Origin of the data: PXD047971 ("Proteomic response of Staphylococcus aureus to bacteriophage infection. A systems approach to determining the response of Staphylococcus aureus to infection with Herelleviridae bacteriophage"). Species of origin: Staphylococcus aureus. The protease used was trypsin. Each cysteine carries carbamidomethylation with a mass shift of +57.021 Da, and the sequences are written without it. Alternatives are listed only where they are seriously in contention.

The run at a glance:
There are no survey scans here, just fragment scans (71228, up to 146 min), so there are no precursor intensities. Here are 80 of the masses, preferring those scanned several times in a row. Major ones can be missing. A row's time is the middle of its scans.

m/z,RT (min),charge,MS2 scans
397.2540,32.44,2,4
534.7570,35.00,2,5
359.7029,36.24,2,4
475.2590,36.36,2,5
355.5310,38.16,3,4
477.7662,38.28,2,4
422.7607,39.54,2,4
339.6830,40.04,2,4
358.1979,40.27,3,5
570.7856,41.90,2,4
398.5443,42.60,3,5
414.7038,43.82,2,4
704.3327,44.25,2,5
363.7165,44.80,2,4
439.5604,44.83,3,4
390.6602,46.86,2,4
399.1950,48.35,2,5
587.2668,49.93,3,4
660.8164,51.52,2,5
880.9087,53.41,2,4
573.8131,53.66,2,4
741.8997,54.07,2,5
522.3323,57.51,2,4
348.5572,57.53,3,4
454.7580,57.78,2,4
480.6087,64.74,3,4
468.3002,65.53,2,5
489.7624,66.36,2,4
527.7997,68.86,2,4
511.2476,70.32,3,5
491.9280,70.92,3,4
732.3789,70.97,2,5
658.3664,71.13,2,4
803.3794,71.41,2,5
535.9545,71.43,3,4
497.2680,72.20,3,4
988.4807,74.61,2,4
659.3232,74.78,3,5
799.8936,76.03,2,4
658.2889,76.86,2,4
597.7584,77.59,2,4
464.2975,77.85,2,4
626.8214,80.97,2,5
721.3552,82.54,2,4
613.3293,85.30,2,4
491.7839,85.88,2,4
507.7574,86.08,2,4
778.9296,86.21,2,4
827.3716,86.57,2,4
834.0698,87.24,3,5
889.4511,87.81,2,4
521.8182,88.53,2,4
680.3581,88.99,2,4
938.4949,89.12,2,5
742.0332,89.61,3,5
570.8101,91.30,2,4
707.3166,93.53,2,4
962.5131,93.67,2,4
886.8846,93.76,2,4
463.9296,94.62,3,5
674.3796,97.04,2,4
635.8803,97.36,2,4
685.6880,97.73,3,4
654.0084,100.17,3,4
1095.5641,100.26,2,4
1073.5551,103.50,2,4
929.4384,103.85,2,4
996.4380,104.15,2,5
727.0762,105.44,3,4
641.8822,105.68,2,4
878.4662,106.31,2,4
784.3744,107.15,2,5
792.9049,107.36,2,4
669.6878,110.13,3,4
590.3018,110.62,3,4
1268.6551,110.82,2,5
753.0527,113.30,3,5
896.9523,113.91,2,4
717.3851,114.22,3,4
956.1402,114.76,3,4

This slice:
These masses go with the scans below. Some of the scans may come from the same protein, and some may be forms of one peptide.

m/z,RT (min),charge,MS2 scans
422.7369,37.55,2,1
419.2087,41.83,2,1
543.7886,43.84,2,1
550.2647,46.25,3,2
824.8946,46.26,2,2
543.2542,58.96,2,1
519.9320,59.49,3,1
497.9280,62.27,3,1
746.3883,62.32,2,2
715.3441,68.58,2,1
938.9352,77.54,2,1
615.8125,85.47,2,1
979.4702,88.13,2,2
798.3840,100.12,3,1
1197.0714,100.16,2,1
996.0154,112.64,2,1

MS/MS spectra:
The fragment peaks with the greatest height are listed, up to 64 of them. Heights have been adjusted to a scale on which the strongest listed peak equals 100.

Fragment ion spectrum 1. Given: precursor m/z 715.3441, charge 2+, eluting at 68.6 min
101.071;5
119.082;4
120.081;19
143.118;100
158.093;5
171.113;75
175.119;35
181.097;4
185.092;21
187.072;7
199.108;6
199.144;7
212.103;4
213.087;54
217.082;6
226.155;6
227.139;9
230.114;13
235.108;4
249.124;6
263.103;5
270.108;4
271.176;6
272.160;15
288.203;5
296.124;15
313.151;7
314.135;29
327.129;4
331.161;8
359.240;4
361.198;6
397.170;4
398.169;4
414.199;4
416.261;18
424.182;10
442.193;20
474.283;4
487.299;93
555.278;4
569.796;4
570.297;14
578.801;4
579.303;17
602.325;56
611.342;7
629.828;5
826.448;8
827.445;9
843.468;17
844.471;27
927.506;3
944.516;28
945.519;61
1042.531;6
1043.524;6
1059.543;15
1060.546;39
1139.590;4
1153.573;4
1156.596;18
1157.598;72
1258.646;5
Ranking: {"EFGEEQVHIWR": 0.90}
Source protein: 2,3-bisphosphoglycerate-dependent phosphoglycerate mutase (gpmA, P65708)
Marked peaks: 101.071: Q immonium; 120.081: F immonium; 158.093: y1-NH3; 175.119: y1; 249.124: a2; 361.198: y2; 474.283: y3; 611.342: y4; 1153.573: y9

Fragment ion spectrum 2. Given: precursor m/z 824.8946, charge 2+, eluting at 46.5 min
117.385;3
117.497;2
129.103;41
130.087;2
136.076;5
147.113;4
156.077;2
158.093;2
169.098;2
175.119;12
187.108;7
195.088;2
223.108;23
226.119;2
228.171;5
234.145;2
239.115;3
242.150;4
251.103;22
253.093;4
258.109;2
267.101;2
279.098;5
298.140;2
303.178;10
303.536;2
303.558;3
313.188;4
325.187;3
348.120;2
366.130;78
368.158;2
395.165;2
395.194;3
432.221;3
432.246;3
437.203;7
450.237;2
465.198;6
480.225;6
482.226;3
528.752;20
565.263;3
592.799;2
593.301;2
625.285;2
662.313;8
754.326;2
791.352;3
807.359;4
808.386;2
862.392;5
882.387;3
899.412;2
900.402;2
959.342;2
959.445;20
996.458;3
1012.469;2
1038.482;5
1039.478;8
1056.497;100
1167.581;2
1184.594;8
Ranking: {"SYDVKPPAETEEQR": 0.99}
Source protein: 2,3-bisphosphoglycerate-dependent phosphoglycerate mutase (gpmA, P65708)
Marked peaks: 136.076: Y immonium; 158.093: y1-NH3; 169.098: internal PA; 175.119: y1; 223.108: a2; 228.171: internal VK; 251.103: b2; 258.109: internal EQ; 279.098: internal YD; 298.140: internal PAE; 303.178: y2; 348.120: b3-H2O; 366.130: b3; 395.194: internal PPAE; 432.221: y3; 437.203: a4; 465.198: b4; 480.225: y8++; 528.752: y9++; 592.799: y10++; 593.301: y10++ 13C; 625.285: internal PPAETE; 662.313: y5; 791.352: y6; 862.392: y7; 959.445: y8; 1038.482: y9-H2O; 1039.478: y9-NH3; 1056.497: y9; 1184.594: y10

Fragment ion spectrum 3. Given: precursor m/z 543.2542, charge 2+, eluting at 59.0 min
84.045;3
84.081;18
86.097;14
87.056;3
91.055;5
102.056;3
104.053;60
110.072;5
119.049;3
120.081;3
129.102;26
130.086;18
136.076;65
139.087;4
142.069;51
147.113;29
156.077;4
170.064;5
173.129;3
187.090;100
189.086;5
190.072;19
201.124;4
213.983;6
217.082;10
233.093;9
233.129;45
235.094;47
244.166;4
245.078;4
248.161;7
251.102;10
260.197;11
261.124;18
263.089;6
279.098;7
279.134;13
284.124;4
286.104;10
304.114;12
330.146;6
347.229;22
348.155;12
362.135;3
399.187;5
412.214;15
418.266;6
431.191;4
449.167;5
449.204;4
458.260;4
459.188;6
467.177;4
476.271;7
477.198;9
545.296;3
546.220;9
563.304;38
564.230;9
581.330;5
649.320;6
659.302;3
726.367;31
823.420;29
Ranking: {"MMPYSESLK": 0.99}
Source protein: 2,3-bisphosphoglycerate-dependent phosphoglycerate mutase (gpmA, P65708)
Marked peaks: 84.045: E-H2O immonium; 84.081: K-NH3 immonium; 86.097: L/I immonium; 102.056: E immonium; 104.053: M immonium; 129.102: y1-H2O; 130.086: y1-NH3; 136.076: Y immonium; 147.113: y1; 173.129: internal SL-CO; 189.086: internal SE-CO; 201.124: internal SL; 217.082: internal SE; 233.093: internal YS-H2O; 233.129: internal PY-CO; 235.094: a2; 245.078: b2-H2O; 251.102: internal YS; 260.197: y2; 261.124: internal PY; 263.089: b2; 286.104: internal SES-H2O; 304.114: internal SES; 330.146: internal PYS-H2O; 347.229: y3; 348.155: internal PYS; 412.214: y7++; 458.260: y4-H2O; 467.177: internal YSES; 476.271: y4; 477.198: internal PYSE; 545.296: y5-H2O; 563.304: y5; 564.230: internal PYSES; 726.367: y6; 823.420: y7

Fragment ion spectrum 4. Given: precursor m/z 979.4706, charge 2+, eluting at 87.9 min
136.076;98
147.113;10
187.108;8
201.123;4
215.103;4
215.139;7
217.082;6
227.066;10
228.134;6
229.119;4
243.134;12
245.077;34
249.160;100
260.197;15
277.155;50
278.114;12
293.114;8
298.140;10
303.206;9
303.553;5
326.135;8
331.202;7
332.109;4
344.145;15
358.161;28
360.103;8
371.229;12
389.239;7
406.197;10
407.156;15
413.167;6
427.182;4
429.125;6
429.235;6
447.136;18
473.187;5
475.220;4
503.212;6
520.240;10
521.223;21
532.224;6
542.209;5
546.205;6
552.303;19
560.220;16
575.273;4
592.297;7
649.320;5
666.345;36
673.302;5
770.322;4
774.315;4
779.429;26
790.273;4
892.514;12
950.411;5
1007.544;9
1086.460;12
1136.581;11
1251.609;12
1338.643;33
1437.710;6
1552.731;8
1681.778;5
Ranking: {"YLEDVSDEDIINYEIK": 0.99}
Source protein: 2,3-bisphosphoglycerate-dependent phosphoglycerate mutase (gpmA, P65708)
Marked peaks: 136.076: Y immonium; 147.113: y1; 187.108: internal VS; 201.123: internal DI-CO; 215.103: internal DV; 215.139: internal LE-CO; 217.082: internal ED-CO; 227.066: internal ED-H2O; 228.134: internal IN; 229.119: internal DI; 243.134: internal LE; 245.077: internal ED; 249.160: a2; 260.197: y2; 277.155: b2; 278.114: internal NY; 293.114: internal YE; 326.135: internal EDV-H2O; 332.109: internal SDE; 344.145: internal EDV; 358.161: internal LED; 360.103: internal DED; 371.229: y3-H2O; 389.239: y3; 406.197: b3; 407.156: internal NYE; 447.136: internal SDED; 473.187: internal DEDI; 503.212: b4-H2O; 520.240: internal INYE; 521.223: b4; 552.303: y4; 649.320: y5-NH3; 666.345: y5; 779.429: y6; 892.514: y7; 1007.544: y8; 1136.581: y9; 1251.609: y10; 1338.643: y11; 1437.710: y12; 1552.731: y13; 1681.778: y14

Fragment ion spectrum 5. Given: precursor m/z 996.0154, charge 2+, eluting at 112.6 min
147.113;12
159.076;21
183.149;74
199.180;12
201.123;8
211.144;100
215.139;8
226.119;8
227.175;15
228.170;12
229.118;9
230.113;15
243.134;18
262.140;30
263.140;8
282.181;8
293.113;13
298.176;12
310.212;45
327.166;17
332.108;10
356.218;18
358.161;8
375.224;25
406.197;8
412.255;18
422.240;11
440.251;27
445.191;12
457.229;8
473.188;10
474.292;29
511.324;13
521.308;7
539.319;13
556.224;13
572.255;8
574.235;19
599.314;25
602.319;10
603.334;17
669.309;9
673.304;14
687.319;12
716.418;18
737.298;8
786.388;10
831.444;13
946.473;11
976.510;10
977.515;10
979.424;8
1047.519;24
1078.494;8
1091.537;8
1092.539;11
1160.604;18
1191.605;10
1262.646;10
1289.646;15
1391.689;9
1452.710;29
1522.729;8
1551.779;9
Ranking: {"TGAPLVYELTDDLEVIDK": 0.99}
Source protein: 2,3-bisphosphoglycerate-dependent phosphoglycerate mutase (gpmA, P65708)
Marked peaks: 147.113: y1; 159.076: b2; 226.119: internal GAP; 230.113: b3; 262.140: y2; 282.181: internal APL; 310.212: internal PLV; 327.166: b4; 332.108: internal TDD; 358.161: internal DLE; 375.224: y3; 406.197: internal YEL; 412.255: a5; 422.240: b5-H2O; 440.251: b5; 445.191: internal LTDD; 457.229: internal DLEV; 473.188: internal DDLE; 474.292: y4; 511.324: a6; 521.308: b6-H2O; 539.319: b6; 602.319: internal PLVYE; 603.334: y5; 716.418: y6; 831.444: y7; 946.473: y8; 1047.519: y9; 1289.646: y11; 1452.710: y12; 1551.779: y13
Probably co-isolated: ILELMEAVDTYIPTPER, charge 2, m/z 995.51; its peaks: 227.175: b2; 356.218: b3; 599.314: y5; 976.510: y8; 1091.537: y9

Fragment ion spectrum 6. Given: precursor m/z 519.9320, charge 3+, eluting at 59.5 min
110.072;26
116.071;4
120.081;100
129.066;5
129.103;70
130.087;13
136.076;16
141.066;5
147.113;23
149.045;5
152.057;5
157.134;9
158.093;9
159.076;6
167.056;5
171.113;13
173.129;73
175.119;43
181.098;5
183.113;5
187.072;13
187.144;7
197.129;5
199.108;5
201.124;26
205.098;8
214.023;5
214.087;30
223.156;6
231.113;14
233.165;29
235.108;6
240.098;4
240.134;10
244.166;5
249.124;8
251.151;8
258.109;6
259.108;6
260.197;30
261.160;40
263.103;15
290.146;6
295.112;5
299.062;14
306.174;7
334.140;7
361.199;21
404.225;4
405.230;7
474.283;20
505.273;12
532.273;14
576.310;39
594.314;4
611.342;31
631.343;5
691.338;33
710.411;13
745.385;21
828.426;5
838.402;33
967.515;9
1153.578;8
Compared with scan 1, this peptide measures about 128.10 Da heavier. The peaks in common include that scan's y1, y2, y3, y4 and y9.
Ranking: {"KEFGEEQVHIWR": 0.99}
Source protein: 2,3-bisphosphoglycerate-dependent phosphoglycerate mutase (gpmA, P65708)
Marked peaks: 110.072: H immonium; 120.081: F immonium; 158.093: y1-NH3; 175.119: y1; 240.134: b2-H2O; 306.174: y4++; 334.140: internal EFG; 361.199: y2; 474.283: y3; 594.314: y4-NH3; 611.342: y4; 710.411: y5; 967.515: y7; 1153.578: y9

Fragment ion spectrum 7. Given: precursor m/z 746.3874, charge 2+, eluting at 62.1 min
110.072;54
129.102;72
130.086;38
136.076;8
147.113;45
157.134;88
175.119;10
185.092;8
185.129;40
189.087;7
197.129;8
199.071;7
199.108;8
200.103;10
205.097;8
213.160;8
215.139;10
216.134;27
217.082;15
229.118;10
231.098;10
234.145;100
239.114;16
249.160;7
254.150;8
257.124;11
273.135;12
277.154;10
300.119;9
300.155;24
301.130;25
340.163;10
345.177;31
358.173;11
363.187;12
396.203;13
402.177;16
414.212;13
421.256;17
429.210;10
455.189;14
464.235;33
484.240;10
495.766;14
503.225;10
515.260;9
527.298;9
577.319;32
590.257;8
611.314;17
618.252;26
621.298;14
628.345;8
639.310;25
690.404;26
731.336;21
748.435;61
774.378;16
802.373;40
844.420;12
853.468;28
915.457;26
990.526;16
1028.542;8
Ranking: {"ALDTTHYILTESK": 0.99}
Source protein: 2,3-bisphosphoglycerate-dependent phosphoglycerate mutase (gpmA, P65708)
Marked peaks: 110.072: H immonium; 129.102: y1-H2O; 130.086: y1-NH3; 136.076: Y immonium; 147.113: y1; 157.134: a2; 185.129: b2; 189.087: internal DT-CO; 197.129: internal LT-H2O; 199.071: internal DT-H2O; 215.139: internal LT; 216.134: y2-H2O; 217.082: internal DT; 229.118: internal LD; 231.098: internal TE; 234.145: y2; 239.114: internal TH; 249.160: internal YI-CO; 273.135: internal HY-CO; 277.154: internal YI; 300.155: b3; 301.130: internal HY; 340.163: internal TTH; 345.177: y3-H2O; 363.187: y3; 402.177: internal THY; 414.212: internal HYI; 455.189: internal DTTH; 464.235: y4; 484.240: b5-H2O; 495.766: y8++; 503.225: internal TTHY; 515.260: internal THYI; 527.298: internal HYIL; 577.319: y5; 611.314: a6; 621.298: b6-H2O; 639.310: b6; 690.404: y6; 774.378: a7; 802.373: b7; 853.468: y7; 915.457: b8; 990.526: y8; 1028.542: b9

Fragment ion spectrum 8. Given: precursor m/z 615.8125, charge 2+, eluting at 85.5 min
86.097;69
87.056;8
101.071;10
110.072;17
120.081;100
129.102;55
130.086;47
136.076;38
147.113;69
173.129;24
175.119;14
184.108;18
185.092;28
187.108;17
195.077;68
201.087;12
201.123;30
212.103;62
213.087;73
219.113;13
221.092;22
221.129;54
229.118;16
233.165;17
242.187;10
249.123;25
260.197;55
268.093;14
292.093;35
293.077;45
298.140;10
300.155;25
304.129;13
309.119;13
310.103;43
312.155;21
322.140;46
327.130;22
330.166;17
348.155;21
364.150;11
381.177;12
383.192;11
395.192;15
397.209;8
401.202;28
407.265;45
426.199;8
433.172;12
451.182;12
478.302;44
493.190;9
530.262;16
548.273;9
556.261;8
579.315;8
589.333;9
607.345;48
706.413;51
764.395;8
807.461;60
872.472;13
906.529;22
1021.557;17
Ranking: {"YGVFGQN[Deamidated]GFIK": 0.90}
Source protein: Exonuclease (G0Y27_13320, A0A6G4Q5R3)
Marked peaks: 86.097: L/I immonium; 101.071: Q immonium; 120.081: F immonium; 129.102: y1-H2O; 130.086: y1-NH3; 136.076: Y immonium; 147.113: y1; 221.092: b2; 242.187: y2-H2O; 260.197: y2; 407.265: y3; 579.315: y5; 764.395: y7

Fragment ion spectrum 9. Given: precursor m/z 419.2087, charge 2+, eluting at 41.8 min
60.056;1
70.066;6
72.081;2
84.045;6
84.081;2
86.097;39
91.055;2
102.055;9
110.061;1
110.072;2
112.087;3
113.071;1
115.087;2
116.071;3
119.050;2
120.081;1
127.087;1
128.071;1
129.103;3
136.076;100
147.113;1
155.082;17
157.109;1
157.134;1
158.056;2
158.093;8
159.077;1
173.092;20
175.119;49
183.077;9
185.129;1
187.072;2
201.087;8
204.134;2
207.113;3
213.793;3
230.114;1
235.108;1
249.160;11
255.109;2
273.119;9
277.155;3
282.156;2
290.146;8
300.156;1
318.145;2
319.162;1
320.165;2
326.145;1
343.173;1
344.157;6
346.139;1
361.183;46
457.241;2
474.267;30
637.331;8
Ranking: {"EAYLADR": 0.99}
Source protein: 2,3-bisphosphoglycerate-dependent phosphoglycerate mutase (gpmA, P65708)
Marked peaks: 84.045: E-H2O immonium; 86.097: L/I immonium; 102.055: a1; 112.087: R-NH3 immonium; 136.076: Y immonium; 157.109: y1-H2O; 157.134: internal LA-CO; 158.093: y1-NH3; 159.077: internal AD-CO; 173.092: a2; 175.119: y1; 183.077: b2-H2O; 185.129: internal LA; 187.072: internal AD; 201.087: b2; 207.113: internal AY-CO; 235.108: internal AY; 249.160: internal YL-CO; 273.119: y2-NH3; 277.155: internal YL; 290.146: y2; 300.156: internal LAD; 343.173: y3-H2O; 344.157: y3-NH3; 346.139: b3-H2O; 361.183: y3; 457.241: y4-NH3; 474.267: y4; 637.331: y5

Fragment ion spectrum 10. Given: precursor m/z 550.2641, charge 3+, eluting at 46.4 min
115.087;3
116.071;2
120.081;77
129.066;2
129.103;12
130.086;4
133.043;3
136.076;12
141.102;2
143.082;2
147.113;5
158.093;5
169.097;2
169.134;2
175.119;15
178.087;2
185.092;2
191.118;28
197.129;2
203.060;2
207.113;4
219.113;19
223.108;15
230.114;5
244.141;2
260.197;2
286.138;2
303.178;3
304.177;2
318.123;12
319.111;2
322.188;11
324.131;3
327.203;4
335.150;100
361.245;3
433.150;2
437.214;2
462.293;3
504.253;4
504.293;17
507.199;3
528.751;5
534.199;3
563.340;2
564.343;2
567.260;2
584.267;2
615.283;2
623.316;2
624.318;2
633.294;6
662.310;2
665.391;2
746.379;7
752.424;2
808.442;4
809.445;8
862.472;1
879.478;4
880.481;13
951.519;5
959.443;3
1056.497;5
The same neutral mass as scan 2, at another charge and at about the same time. Shared peaks include scan 2's y1, y2, y5, y8, y9 and y9++.
Ranking: {"SYDVKPPAETEEQR": 0.90}
Source protein: 2,3-bisphosphoglycerate-dependent phosphoglycerate mutase (gpmA, P65708)
Marked peaks: 136.076: Y immonium; 158.093: y1-NH3; 175.119: y1; 223.108: a2; 303.178: y2; 528.751: y9++; 662.310: y5; 959.443: y8; 1056.497: y9

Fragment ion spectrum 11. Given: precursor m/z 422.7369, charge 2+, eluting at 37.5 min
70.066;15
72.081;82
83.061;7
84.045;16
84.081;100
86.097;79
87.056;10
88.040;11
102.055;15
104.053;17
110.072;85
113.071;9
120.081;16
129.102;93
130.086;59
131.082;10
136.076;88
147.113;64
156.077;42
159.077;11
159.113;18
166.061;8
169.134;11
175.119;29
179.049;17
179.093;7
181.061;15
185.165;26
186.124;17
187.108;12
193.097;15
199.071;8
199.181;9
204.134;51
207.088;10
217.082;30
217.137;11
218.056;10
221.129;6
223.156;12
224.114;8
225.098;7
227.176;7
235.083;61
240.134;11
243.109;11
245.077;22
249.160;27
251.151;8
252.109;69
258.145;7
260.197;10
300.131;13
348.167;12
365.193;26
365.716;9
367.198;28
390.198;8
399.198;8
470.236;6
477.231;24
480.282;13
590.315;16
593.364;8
Ranking: {"NHILYGK": 0.99}
Source protein: Exonuclease (G0Y27_13320, A0A6G4Q5R3)
Marked peaks: 84.081: K-NH3 immonium; 86.097: L/I immonium; 87.056: a1; 110.072: H immonium; 129.102: y1-H2O; 130.086: y1-NH3; 136.076: Y immonium; 147.113: y1; 186.124: y2-H2O; 187.108: y2-NH3; 199.181: internal IL-CO; 204.134: y2; 223.156: internal HI-CO; 224.114: a2; 227.176: internal IL; 235.083: b2-NH3; 251.151: internal HI; 252.109: b2; 348.167: b3-NH3; 365.193: b3; 365.716: y6++; 367.198: y3; 480.282: y4; 593.364: y5

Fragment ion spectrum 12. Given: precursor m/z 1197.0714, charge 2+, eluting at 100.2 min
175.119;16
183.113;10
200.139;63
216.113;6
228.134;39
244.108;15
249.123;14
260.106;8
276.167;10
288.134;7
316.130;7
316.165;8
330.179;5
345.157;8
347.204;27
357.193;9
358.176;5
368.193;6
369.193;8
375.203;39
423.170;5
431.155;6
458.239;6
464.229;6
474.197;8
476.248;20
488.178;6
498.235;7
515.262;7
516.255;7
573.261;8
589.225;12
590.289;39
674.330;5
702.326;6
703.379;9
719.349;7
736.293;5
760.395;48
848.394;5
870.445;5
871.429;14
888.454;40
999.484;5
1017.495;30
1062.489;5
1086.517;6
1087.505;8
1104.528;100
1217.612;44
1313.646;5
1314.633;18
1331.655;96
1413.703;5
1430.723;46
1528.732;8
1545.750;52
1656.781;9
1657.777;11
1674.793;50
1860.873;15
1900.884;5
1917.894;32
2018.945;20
Ranking: {"NLFTGWEDVNLSEQGINEATR": 0.99}
Source protein: 2,3-bisphosphoglycerate-dependent phosphoglycerate mutase (gpmA, P65708)
Marked peaks: 175.119: y1; 200.139: a2; 216.113: internal GW-CO; 228.134: b2; 244.108: internal GW; 249.123: internal FT; 276.167: y2; 288.134: internal WE-CO; 316.130: internal WE; 330.179: y3-NH3; 345.157: internal TGW; 347.204: y3; 357.193: b3-H2O; 358.176: b3-NH3; 375.203: b3; 431.155: internal WED; 458.239: b4-H2O; 474.197: internal TGWE; 476.248: b4; 488.178: internal GWED; 515.262: b5-H2O; 573.261: y5-NH3; 590.289: y5; 702.326: b6-NH3; 703.379: y6; 719.349: b6; 760.395: y7; 848.394: b7; 870.445: y8-H2O; 871.429: y8-NH3; 888.454: y8; 999.484: y9-H2O; 1017.495: y9; 1062.489: b9; 1086.517: y10-H2O; 1087.505: y10-NH3; 1104.528: y10; 1217.612: y11; 1313.646: y12-H2O; 1314.633: y12-NH3; 1331.655: y12; 1413.703: y13-NH3; 1430.723: y13; 1528.732: y14-NH3; 1545.750: y14; 1656.781: y15-H2O; 1657.777: y15-NH3; 1674.793: y15; 1860.873: y16; 1900.884: b17-NH3; 1917.894: b17; 2018.945: y18

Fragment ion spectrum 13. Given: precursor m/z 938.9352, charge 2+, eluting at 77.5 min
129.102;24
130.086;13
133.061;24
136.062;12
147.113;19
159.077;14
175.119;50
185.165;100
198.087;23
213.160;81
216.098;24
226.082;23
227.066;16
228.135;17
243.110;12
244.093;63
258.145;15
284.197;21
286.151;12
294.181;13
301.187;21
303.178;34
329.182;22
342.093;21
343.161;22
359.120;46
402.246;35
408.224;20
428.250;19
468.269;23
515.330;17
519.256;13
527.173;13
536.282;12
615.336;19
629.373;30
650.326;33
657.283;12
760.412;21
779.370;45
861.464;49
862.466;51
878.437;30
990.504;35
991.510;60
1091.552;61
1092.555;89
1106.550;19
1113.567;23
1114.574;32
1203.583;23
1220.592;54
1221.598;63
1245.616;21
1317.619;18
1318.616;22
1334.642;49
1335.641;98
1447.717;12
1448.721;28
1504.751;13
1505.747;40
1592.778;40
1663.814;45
Ranking: {"DQDANLNDLVENQNFK": 0.99}
Source protein: Exonuclease (G0Y27_13320, A0A6G4Q5R3)
Marked peaks: 129.102: y1-H2O; 130.086: y1-NH3; 147.113: y1; 216.098: a2; 226.082: b2-H2O; 227.066: b2-NH3; 244.093: b2; 294.181: y2; 342.093: b3-NH3; 343.161: internal LND; 359.120: b3; 408.224: y3; 519.256: y4-NH3; 527.173: b5-NH3; 536.282: y4; 650.326: y5; 657.283: b6; 779.370: y6; 878.437: y7; 1106.550: y9; 1220.592: y10; 1221.598: y10 13C; 1447.717: y12

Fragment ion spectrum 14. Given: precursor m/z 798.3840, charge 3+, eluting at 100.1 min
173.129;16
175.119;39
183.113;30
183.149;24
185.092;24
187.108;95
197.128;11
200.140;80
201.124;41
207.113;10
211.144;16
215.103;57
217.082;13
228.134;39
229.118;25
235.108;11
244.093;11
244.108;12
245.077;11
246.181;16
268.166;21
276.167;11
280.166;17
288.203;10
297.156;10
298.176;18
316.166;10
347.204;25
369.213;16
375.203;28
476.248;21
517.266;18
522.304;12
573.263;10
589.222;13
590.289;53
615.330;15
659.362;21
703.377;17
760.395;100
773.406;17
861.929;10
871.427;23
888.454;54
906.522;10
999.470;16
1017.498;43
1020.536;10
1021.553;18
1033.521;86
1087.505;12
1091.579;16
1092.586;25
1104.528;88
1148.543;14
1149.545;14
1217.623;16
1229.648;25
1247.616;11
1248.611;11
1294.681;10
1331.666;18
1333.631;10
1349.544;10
Same neutral mass as scan 12, in a different charge state and at about the same time. The peaks in common include that scan's y5, y6, y7, y8, y9, y10, y11 and y12.
Ranking: {"NLFTGWEDVNLSEQGINEATR": 0.99}
Source protein: 2,3-bisphosphoglycerate-dependent phosphoglycerate mutase (gpmA, P65708)
Marked peaks: 173.129: internal LS-CO; 175.119: y1; 183.113: internal LS-H2O; 187.108: internal DV-CO; 200.140: a2; 201.124: internal LS; 215.103: internal DV; 217.082: internal SE; 228.134: b2; 244.093: internal NE; 244.108: internal GW; 245.077: internal ED; 276.167: y2; 347.204: y3; 375.203: b3; 476.248: b4; 573.263: y5-NH3; 590.289: y5; 703.377: y6; 760.395: y7; 871.427: y8-NH3; 888.454: y8; 1017.498: y9; 1087.505: y10-NH3; 1104.528: y10; 1217.623: y11; 1331.666: y12

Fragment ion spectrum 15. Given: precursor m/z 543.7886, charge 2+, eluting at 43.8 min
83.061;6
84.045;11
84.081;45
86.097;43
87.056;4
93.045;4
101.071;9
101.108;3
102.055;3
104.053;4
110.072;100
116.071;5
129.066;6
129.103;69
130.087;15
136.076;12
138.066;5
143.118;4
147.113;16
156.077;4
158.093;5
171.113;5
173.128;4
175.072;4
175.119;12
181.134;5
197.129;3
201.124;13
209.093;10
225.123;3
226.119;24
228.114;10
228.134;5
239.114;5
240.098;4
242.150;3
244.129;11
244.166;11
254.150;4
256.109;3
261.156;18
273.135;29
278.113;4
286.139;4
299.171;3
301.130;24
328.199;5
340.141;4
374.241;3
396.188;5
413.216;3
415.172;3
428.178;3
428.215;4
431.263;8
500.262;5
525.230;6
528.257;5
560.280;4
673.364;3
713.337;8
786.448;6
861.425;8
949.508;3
Ranking: {"HYGGLQGLNK": 0.99}
Source protein: 2,3-bisphosphoglycerate-dependent phosphoglycerate mutase (gpmA, P65708)
Marked peaks: 84.045: Q-NH3 immonium; 84.081: K-NH3 immonium; 86.097: L/I immonium; 87.056: N immonium; 101.071: Q immonium; 101.108: K immonium; 110.072: H immonium; 129.103: y1-H2O; 130.087: y1-NH3; 136.076: Y immonium; 143.118: internal GL-CO; 147.113: y1; 171.113: internal GL; 228.134: internal LN; 242.150: internal LQ; 244.129: y2-NH3; 261.156: y2; 273.135: a2; 278.113: internal YGG; 299.171: internal GLQ; 301.130: b2; 340.141: b3-H2O; 374.241: y3; 413.216: internal QGLN; 415.172: b4; 431.263: y4; 500.262: a5; 528.257: b5; 713.337: b7; 786.448: y8; 949.508: y9

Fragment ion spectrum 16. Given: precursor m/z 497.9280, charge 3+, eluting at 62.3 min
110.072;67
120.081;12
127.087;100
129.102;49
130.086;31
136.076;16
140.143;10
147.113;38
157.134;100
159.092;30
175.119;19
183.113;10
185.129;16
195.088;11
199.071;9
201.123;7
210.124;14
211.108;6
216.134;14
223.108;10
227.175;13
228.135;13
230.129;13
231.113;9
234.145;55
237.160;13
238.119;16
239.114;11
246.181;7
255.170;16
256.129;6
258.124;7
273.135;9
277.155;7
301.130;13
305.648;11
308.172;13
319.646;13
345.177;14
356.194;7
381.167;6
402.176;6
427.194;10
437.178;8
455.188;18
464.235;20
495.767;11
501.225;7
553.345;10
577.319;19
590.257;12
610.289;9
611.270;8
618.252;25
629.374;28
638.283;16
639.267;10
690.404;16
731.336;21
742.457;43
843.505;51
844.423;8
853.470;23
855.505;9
The same neutral mass as scan 7, at another charge and at about the same time. Shared peaks include scan 7's b2, y1, y2, y4, y5, y6, y7 and y8++.
Ranking: {"ALDTTHYILTESK": 0.99}
Source protein: 2,3-bisphosphoglycerate-dependent phosphoglycerate mutase (gpmA, P65708)
Marked peaks: 110.072: H immonium; 129.102: y1-H2O; 130.086: y1-NH3; 136.076: Y immonium; 147.113: y1; 157.134: a2; 185.129: b2; 216.134: y2-H2O; 234.145: y2; 345.177: y3-H2O; 402.176: internal THY; 455.188: internal DTTH; 464.235: y4; 495.767: y8++; 577.319: y5; 690.404: y6; 853.470: y7

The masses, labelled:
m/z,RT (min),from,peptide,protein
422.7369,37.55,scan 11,NHILYGK,Exonuclease (A0A6G4Q5R3)
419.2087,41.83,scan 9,EAYLADR,gpmA
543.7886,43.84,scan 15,HYGGLQGLNK,gpmA
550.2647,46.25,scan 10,SYDVKPPAETEEQR,gpmA
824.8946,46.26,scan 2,SYDVKPPAETEEQR,gpmA
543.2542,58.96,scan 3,MMPYSESLK,gpmA
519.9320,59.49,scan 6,KEFGEEQVHIWR,gpmA
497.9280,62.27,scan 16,ALDTTHYILTESK,gpmA
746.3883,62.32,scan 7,ALDTTHYILTESK,gpmA
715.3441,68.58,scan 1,EFGEEQVHIWR,gpmA
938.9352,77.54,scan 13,DQDANLNDLVENQNFK,Exonuclease (A0A6G4Q5R3)
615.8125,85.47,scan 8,YGVFGQN[Deamidated]GFIK,Exonuclease (A0A6G4Q5R3)
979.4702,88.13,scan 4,YLEDVSDEDIINYEIK,gpmA
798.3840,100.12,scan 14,NLFTGWEDVNLSEQGINEATR,gpmA
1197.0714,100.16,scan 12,NLFTGWEDVNLSEQGINEATR,gpmA
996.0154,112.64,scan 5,TGAPLVYELTDDLEVIDK,gpmA

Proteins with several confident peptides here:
- Scans 1, 2, 3, 4, 5, 6, 7, 9, 10, 12, 14, 15 and 16: 10 peptides of 2,3-bisphosphoglycerate-dependent phosphoglycerate mutase (gpmA, P65708). These scans cover residues 18-38, 61-73, 89-98, 103-114, 116-136, 145-153 and 192-225 of its 228 residues.
- Scans 8, 11 and 13: 3 peptides of Exonuclease (G0Y27_13320, A0A6G4Q5R3). These scans cover residues 162-188 and 207-213 of its 306 residues.